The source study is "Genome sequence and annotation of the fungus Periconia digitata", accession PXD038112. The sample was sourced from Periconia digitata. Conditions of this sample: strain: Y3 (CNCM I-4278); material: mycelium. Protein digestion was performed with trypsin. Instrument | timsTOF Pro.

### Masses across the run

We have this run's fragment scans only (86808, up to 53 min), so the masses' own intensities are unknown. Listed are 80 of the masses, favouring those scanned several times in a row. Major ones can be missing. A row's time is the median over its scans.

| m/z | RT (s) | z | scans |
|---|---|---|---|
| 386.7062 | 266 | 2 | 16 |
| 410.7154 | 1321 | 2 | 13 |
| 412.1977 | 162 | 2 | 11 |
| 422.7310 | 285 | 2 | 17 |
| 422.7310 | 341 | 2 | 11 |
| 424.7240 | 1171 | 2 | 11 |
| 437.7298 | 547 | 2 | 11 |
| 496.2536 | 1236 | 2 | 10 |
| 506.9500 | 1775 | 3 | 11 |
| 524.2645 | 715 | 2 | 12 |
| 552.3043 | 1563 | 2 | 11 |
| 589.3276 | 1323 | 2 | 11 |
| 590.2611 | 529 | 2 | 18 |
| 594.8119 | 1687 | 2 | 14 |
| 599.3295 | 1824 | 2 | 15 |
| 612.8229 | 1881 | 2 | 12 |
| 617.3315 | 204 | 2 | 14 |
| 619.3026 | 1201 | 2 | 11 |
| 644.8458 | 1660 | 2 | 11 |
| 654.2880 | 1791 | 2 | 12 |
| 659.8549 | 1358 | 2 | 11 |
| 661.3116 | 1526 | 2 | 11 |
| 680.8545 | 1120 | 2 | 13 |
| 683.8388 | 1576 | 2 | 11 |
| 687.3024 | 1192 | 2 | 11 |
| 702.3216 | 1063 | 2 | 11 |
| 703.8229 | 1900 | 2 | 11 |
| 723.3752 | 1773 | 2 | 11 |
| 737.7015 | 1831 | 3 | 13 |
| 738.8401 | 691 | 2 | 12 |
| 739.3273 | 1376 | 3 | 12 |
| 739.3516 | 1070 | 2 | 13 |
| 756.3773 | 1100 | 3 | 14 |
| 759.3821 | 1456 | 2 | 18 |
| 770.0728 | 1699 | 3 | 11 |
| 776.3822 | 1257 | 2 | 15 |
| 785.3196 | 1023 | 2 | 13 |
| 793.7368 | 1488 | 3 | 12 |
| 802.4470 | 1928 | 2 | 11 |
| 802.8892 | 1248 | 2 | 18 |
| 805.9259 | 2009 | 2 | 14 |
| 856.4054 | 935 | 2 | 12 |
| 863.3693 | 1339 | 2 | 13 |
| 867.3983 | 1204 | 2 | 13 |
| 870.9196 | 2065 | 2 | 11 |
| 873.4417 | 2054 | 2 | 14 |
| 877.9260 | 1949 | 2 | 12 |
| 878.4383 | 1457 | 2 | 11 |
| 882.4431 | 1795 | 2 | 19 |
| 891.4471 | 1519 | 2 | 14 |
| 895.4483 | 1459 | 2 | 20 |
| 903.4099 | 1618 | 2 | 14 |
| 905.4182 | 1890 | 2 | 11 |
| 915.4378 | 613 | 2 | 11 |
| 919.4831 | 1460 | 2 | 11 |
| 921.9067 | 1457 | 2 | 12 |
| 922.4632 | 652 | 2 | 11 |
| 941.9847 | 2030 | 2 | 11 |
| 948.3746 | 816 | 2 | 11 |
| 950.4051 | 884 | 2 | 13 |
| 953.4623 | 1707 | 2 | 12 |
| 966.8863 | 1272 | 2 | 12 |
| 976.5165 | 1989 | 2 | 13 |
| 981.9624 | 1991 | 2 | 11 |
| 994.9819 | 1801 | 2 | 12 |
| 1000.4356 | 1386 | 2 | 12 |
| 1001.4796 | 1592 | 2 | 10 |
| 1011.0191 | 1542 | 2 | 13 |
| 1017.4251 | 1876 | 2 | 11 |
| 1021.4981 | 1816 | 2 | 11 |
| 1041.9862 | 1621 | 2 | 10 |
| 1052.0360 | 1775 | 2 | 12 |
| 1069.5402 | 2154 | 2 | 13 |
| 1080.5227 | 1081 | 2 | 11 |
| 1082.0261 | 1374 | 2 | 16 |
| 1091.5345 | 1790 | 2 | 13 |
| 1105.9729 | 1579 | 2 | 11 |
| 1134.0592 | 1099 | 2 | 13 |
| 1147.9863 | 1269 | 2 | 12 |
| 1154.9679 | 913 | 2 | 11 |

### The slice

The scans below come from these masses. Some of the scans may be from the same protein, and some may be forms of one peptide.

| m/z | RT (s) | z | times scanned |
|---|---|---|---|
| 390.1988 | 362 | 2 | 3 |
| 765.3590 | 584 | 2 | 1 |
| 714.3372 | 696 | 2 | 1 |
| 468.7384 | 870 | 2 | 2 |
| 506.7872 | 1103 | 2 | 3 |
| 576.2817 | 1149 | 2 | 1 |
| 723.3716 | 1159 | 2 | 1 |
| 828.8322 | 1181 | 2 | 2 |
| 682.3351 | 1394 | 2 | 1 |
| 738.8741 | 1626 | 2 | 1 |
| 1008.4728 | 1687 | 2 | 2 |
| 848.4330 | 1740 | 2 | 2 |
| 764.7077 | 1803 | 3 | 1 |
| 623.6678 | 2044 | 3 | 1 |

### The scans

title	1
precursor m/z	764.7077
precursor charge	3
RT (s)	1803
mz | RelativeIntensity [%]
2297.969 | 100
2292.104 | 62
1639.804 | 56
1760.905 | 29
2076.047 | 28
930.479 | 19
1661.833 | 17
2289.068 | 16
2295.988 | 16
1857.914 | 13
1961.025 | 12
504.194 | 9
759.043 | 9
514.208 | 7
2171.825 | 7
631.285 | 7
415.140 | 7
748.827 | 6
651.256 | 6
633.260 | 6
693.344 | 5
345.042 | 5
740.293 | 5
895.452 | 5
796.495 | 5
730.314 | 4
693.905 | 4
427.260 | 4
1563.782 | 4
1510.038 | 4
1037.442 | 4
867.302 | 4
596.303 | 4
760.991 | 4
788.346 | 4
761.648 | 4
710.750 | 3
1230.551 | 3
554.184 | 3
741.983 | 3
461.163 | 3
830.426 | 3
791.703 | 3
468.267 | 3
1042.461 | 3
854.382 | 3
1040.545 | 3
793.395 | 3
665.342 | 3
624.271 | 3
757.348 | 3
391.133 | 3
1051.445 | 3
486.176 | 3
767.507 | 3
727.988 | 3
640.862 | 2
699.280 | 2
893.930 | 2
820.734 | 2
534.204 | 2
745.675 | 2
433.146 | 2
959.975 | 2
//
Peak labels:
y8: 796.495
y9++ +G: 427.260
y17: 1661.833
y18 +V: 1760.905
y19++ +V: 930.479
y20 +T: 1961.025
y21 +D: 2076.047
b4: 433.146
b6 +VV: 631.285
b15++: 748.827
b4-H2O: 415.140
b5-H2O: 514.208
b16-H2O++: 788.346
parent-NH3+++: 759.043
Ranking:
- DTDTVVVVDHGEDGGPLTAPIGK | probable, 90%

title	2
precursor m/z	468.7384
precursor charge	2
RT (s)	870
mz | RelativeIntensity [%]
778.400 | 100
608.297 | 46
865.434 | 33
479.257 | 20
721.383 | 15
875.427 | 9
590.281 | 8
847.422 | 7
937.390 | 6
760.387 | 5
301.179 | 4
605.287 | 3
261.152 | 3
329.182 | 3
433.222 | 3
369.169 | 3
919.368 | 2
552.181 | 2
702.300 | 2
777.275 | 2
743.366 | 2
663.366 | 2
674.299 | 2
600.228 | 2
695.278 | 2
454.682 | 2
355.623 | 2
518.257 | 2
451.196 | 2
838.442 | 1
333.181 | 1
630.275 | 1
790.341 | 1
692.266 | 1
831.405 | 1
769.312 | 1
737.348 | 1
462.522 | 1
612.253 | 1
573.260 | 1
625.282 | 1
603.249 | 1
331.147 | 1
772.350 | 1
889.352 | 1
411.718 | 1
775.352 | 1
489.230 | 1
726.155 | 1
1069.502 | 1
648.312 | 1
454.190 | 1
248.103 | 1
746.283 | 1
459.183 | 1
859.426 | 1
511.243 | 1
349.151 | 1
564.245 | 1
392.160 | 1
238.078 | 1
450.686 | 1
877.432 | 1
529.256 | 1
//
Peak labels:
y2 +NK: 261.152
y4 +FA: 479.257
y5 +E: 608.297
y6 +L: 721.383
y7 +G: 778.400
y8 +S: 865.434
y8++: 433.222
b4: 329.182
b6 +EF: 605.287
y5-H2O: 590.281
y7-H2O: 760.387
y8-H2O: 847.422
b8-H2O: 772.350
Ranking:
- ASGLEFANK | confident, 99%

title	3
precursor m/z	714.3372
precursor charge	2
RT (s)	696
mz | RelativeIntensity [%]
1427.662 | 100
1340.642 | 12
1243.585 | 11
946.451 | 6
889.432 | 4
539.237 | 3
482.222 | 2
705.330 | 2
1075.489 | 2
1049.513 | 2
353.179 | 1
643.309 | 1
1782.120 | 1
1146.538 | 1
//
Peak labels:
y9: 889.432
y10 +G: 946.451
y11 +E: 1075.489
y12 +A: 1146.538
y13 +P: 1243.585
y14 +P: 1340.642
b4: 353.179
b5 +E: 482.222
b6 +G: 539.237
parent-H2O++: 705.330
parent: 1427.662
Ranking:
- SPPAEGPSSADVASR | probable, 90%

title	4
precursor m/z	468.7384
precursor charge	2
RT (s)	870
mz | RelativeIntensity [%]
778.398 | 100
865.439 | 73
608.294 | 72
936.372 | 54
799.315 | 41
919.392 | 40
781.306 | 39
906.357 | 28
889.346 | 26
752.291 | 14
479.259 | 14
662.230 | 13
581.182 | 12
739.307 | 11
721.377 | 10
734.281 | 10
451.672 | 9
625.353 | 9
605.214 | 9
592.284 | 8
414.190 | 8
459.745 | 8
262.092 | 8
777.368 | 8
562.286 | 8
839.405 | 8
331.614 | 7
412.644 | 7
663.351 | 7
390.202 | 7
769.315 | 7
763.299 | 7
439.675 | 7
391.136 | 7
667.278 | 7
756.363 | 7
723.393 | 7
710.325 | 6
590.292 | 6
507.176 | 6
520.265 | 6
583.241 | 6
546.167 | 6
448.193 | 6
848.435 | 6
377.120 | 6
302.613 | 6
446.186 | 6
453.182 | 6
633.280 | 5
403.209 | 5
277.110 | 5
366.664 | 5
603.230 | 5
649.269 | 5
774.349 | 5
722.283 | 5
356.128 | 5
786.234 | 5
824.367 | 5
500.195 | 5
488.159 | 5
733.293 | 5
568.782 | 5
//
Same precursor as scan 2 and at about the same time. Recurring here: scan 2's y4, y5, y6 and y7.
Peak labels:
y4: 479.259
y5 +E: 608.294
y6 +L: 721.377
y7 +G: 778.398
Ranking:
- ASGLEFANK | confident, 99%

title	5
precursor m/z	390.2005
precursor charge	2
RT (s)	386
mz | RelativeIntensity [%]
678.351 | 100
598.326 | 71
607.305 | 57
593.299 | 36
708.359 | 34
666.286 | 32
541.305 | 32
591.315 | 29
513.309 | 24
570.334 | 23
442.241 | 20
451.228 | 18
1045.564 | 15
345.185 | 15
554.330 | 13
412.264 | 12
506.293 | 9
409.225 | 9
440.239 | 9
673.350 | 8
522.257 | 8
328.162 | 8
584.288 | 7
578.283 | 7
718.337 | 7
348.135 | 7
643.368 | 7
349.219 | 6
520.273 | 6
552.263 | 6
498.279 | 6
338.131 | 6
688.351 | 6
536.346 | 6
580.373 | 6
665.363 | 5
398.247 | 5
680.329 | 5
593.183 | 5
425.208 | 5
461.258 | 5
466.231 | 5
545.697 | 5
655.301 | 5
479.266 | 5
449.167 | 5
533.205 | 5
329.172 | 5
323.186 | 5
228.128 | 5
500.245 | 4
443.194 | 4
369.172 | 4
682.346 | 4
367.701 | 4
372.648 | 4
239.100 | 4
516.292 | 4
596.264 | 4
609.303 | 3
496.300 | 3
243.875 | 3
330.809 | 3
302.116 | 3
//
Peak labels: no assignments
Ranking: none found

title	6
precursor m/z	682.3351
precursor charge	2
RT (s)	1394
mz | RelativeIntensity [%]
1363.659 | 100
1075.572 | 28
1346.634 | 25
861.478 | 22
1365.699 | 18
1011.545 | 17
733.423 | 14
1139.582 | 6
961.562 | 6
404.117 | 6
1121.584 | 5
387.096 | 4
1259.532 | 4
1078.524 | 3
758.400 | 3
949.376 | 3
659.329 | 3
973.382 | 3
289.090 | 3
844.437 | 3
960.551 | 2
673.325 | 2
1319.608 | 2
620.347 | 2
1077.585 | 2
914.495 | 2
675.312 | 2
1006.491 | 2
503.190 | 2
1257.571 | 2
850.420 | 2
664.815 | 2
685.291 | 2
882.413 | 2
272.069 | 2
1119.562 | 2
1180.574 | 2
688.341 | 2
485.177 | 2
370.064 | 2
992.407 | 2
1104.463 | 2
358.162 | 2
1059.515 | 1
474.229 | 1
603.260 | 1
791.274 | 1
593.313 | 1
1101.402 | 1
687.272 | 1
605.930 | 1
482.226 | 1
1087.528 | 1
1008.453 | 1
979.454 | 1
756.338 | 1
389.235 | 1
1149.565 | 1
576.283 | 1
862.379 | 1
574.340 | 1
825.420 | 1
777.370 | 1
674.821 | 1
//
Peak labels:
y6: 733.423
y7 +Q: 861.478
y8 +V: 960.551
y9 +D: 1075.572
b2 +C(+57.02)Q: 289.090
b3 +D: 404.117
b4 +V: 503.190
b6 +QC(+57.02): 791.274
b9 +SLI: 1104.463
y7-NH3: 844.437
y10-H2O++: 593.313
b2-NH3: 272.069
b3-NH3: 387.096
b4-H2O: 485.177
b8-H2O: 973.382
parent-H2O++: 673.325
parent: 1363.659
Ranking:
- C(+57.02)QDVQC(+57.02)SLIIK | confident, 99%

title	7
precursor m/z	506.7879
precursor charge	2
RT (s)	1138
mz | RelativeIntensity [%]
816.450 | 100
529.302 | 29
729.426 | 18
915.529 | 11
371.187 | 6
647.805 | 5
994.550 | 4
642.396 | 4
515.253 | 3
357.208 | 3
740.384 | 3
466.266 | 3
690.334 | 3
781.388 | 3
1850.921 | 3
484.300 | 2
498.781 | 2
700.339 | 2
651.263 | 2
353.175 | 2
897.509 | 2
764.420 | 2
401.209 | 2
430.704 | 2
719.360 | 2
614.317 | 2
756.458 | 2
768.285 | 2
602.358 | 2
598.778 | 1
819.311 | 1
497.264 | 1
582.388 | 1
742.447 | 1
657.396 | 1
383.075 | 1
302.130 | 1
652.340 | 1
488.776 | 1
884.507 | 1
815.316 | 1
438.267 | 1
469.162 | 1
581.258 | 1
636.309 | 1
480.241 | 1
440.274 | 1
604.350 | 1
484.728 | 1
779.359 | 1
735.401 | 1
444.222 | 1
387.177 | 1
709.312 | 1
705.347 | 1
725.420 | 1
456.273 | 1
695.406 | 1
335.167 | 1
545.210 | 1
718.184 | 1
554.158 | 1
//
Peak labels:
y5: 529.302
y6 +L: 642.396
y7 +S: 729.426
y8 +S: 816.450
y9 +V: 915.529
b4: 371.187
y9-H2O: 897.509
b4-H2O: 353.175
b5-H2O: 466.266
Ranking:
- PVSSLPSGLR | confident, 99%

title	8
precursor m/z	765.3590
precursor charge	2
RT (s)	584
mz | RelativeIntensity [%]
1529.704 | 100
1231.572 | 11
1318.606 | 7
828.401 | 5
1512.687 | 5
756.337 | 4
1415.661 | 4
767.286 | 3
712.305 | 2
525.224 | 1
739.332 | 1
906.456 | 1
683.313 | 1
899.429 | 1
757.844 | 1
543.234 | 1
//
Peak labels:
y8: 828.401
y9 +A: 899.429
b5: 543.234
b5-H2O: 525.224
b7-H2O: 683.313
parent-NH3++: 756.337
Ranking:
- VAEENSAPPSEPSSK isolated at M+1 | possible, 60%

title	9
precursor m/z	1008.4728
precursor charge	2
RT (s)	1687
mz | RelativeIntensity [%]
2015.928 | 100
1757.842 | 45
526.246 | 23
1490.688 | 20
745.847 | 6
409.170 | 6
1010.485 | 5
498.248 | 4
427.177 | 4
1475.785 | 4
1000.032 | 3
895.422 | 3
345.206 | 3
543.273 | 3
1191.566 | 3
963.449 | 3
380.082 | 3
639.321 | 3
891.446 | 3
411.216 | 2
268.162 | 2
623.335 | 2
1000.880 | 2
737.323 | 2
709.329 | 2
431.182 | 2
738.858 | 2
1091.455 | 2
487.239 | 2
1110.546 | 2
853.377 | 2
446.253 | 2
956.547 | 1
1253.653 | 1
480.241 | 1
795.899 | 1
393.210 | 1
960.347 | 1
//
Peak labels:
y3 +PTK: 345.206
y4 +T: 446.253
y11: 1191.566
y14 +PMA: 1490.688
y14++: 745.847
y17 +PAV: 1757.842
b4: 427.177
b5 +V: 526.246
b4-H2O: 409.170
a5: 498.248
parent: 2015.928
PAV internal: 268.162
Ranking:
- EEPAVPMATEETDIGTPTK | probable, 90%

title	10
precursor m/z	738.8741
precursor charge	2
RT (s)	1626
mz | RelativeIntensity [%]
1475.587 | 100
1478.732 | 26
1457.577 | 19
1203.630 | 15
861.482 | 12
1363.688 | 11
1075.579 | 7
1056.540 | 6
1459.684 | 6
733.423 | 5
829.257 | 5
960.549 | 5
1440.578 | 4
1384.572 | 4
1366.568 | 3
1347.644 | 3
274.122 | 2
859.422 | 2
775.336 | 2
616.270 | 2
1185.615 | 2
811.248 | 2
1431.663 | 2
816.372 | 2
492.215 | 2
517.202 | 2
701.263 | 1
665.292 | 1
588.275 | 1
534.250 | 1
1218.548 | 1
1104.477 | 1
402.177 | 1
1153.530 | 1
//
Relative to scan 6, this peptide measures about 113.08 Da heavier. The peaks in common include that scan's y6, y7, y8 and y9. Moved by the same mass: scan 6's b2 to 402.177 (b3 here), b3 to 517.202 (b4 here), b4 to 616.270 (b5 here).
Peak labels:
y6: 733.423
y7 +Q: 861.482
y8 +V: 960.549
y9 +D: 1075.579
y10 +Q: 1203.630
y11 +C(+57.02): 1363.688
b2 +LC(+57.02): 274.122
b3 +Q: 402.177
b4 +D: 517.202
b5 +V: 616.270
b9: 1104.477
y10-H2O: 1185.615
a5: 588.275
Ranking:
- LC(+57.02)QDVQC(+57.02)SLIIK | confident, 99%

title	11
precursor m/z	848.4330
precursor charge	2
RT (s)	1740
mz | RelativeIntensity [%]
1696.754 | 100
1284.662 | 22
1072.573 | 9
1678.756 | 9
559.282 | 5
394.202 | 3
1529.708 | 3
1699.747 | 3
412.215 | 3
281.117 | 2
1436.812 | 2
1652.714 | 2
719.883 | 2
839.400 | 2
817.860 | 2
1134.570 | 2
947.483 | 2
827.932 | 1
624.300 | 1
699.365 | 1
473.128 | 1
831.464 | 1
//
Peak labels:
y10: 1072.573
y12 +PD: 1284.662
y13++ +I: 699.365
b4: 412.215
b6 +PD: 624.300
b4-H2O: 394.202
Ranking:
- NPSIPDPPGYTPALTR | possible, 60%

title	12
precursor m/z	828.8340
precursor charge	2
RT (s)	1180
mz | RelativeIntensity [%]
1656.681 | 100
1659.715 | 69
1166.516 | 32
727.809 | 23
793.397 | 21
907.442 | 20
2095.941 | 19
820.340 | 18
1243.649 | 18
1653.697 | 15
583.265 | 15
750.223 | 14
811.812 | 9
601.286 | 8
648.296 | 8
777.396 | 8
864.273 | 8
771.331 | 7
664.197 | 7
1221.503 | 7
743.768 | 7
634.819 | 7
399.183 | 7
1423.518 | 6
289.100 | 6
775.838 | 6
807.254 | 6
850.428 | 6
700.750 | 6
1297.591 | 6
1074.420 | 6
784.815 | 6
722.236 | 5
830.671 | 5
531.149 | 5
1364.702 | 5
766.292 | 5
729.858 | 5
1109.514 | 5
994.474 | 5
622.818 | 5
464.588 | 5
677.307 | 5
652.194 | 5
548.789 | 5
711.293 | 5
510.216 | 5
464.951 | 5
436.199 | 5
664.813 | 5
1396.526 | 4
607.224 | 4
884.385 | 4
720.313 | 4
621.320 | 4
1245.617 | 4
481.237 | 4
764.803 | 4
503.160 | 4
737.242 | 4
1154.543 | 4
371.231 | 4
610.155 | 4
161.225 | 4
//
Peak labels:
y4: 436.199
y5 +F: 583.265
y7 +PI: 793.397
y8 +G: 850.428
y9 +G: 907.442
y10 +S: 994.474
y11 +D: 1109.514
y12 +G: 1166.516
y14++ +C(+57.02)Q: 727.809
y15++ +S: 771.331
b7: 750.223
b8 +G: 807.254
b9 +G: 864.273
b11 +PI: 1074.420
b12 +F: 1221.503
b14 +DS: 1423.518
b5-NH3: 531.149
a7: 722.236
parent-NH3++: 820.340
Ranking:
- DSC(+57.02)QGDSGGPIFDSSK | confident, 99%

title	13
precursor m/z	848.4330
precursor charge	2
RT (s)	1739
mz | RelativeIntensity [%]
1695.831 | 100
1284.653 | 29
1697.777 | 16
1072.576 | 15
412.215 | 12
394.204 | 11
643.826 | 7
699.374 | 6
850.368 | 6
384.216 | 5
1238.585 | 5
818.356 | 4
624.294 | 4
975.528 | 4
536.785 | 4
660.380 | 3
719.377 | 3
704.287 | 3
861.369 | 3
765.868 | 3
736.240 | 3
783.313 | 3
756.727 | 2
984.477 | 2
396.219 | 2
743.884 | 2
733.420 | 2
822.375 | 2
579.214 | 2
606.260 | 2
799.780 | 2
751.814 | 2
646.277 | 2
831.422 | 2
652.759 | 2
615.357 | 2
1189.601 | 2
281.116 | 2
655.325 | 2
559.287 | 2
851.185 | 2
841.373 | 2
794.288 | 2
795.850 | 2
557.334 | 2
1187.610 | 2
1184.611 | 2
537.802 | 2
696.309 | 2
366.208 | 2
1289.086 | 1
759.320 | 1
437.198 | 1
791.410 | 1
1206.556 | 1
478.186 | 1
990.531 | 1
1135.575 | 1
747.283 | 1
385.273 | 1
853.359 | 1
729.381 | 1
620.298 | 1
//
Peak labels:
y5: 557.334
y9: 975.528
y10 +P: 1072.576
y10++: 536.785
y11 +D: 1187.610
y12 +P: 1284.653
y13++ +I: 699.374
y15++ +PS: 791.410
b4: 412.215
b6 +PD: 624.294
b4-H2O: 394.204
Ranking:
- NPSIPDPPGYTPALTR | probable, 90%

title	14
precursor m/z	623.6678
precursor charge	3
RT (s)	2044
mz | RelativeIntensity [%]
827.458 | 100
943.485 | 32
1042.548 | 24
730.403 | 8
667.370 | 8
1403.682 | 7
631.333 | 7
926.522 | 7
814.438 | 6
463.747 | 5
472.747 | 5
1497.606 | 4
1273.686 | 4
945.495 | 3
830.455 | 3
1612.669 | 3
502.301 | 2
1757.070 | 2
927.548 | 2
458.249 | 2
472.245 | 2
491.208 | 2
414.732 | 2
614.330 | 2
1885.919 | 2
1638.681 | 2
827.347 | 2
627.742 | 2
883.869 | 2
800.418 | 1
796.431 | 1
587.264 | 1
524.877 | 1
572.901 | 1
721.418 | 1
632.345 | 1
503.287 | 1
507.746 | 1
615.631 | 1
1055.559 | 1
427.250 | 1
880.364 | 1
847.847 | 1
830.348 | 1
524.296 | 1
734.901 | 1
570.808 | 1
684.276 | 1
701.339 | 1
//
Peak labels:
y4: 502.301
y5 +E: 631.333
y6 +V: 730.403
y7 +P: 827.458
y8 +V: 926.522
y9 +E: 1055.559
b6: 667.370
b7 +F: 814.438
b8 +E: 943.485
b8++: 472.245
b9 +V: 1042.548
b7-H2O: 796.431
VEVV internal: 427.250
VDFE internal: 491.208
Ranking:
- NKPLVDFEVPVEVVER | probable, 90%

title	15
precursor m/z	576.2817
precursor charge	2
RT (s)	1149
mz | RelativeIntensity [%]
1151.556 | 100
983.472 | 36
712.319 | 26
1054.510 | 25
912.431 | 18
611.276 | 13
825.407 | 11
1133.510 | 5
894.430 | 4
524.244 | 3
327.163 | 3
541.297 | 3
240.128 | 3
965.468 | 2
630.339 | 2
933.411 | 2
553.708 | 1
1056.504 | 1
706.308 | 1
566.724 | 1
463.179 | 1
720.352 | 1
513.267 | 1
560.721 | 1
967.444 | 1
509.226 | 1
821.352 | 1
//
Peak labels:
y4: 524.244
y5 +S: 611.276
y6 +T: 712.319
y7 +L: 825.407
y8 +S: 912.431
y9 +A: 983.472
y10 +A: 1054.510
b4: 327.163
b6 +LT: 541.297
y8-H2O: 894.430
y9-H2O: 965.468
parent: 1151.556
Ranking:
- PAASLTSSFDR | confident, 99%

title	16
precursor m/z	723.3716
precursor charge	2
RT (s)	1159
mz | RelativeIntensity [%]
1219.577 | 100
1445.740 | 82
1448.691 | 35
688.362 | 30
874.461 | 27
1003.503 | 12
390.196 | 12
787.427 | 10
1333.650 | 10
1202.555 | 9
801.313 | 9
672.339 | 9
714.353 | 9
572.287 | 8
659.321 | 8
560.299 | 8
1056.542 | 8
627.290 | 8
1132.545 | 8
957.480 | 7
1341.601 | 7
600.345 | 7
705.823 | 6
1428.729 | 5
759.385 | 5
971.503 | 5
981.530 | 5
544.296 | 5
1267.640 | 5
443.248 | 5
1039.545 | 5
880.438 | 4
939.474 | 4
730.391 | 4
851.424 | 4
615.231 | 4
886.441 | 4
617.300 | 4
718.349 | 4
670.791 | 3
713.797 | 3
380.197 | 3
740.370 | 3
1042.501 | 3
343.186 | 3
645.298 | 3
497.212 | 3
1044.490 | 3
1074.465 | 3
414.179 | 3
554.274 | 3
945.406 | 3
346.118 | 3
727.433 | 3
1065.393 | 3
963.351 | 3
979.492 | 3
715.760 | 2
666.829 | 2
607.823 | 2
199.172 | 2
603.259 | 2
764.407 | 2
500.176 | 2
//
Peak labels:
y3 +DQK: 390.196
y5 +AV: 560.299
y6 +Q: 688.362
y7 +V: 787.427
y8 +S: 874.461
y9 +E: 1003.503
y10 +E: 1132.545
y11 +S: 1219.577
y12++ +I: 666.829
b4: 443.248
b5 +E: 572.287
b6 +S: 659.321
b8 +VQ: 886.441
b9 +A: 957.480
b10 +V: 1056.542
y11-NH3: 1202.555
b5-H2O: 554.274
b7-H2O: 740.370
b9-H2O: 939.474
b10-NH3: 1039.545
a5: 544.296
parent: 1445.740
Ranking:
- LISEESVQAVDQK | confident, 99%

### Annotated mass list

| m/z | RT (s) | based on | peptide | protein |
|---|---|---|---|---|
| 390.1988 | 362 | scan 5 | unassigned | - |
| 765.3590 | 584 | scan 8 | VAEENSAPPSEPSSK isolated at M+1 (uncertain) | Uncharacterized protein (A0A9W4URX8), if the peptide is right |
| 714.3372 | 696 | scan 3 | SPPAEGPSSADVASR | Uncharacterized protein (A0A9W4URX8) |
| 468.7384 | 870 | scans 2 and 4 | ASGLEFANK | Endonuclease (A0A9W4UGE3) |
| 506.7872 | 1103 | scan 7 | PVSSLPSGLR | Uncharacterized protein (A0A9W4URX8) |
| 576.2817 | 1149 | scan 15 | PAASLTSSFDR | Endonuclease (A0A9W4UGE3) |
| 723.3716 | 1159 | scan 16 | LISEESVQAVDQK | Uncharacterized protein (A0A9W4URX8) |
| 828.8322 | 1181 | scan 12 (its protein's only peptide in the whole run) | DSC(+57.02)QGDSGGPIFDSSK | Peptidase S1 domain-containing protein (A0A9W4UUE5) (rests on one peptide) |
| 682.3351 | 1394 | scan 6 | C(+57.02)QDVQC(+57.02)SLIIK | Endonuclease (A0A9W4UGE3) |
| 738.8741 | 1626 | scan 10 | LC(+57.02)QDVQC(+57.02)SLIIK | Endonuclease (A0A9W4UGE3) |
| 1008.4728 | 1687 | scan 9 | EEPAVPMATEETDIGTPTK | Uncharacterized protein (A0A9W4URX8) |
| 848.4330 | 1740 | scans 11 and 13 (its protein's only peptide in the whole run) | NPSIPDPPGYTPALTR | ER membrane protein complex subunit 4 (A0A9W4ULS2) (rests on one peptide) |
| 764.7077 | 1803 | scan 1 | DTDTVVVVDHGEDGGPLTAPIGK | Uncharacterized protein (A0A9W4URX8) |
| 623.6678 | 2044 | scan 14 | NKPLVDFEVPVEVVER | Endonuclease (A0A9W4UGE3) |

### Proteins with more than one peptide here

- Scans 1, 3, 7, 9 and 16: 5 peptides of Uncharacterized protein (PDIGIT_LOCUS14163, A0A9W4URX8). These scans cover residues 216-238, 308-317, 496-510, 559-571 and 621-639 of its 1189 residues. Scan 8 may belong here too.
- Scans 2, 4, 6, 10, 14 and 15: 5 peptides of Endonuclease (PDIGIT_LOCUS7588, A0A9W4UGE3). These scans cover residues 91-101, 276-300 and 309-320 of its 332 residues.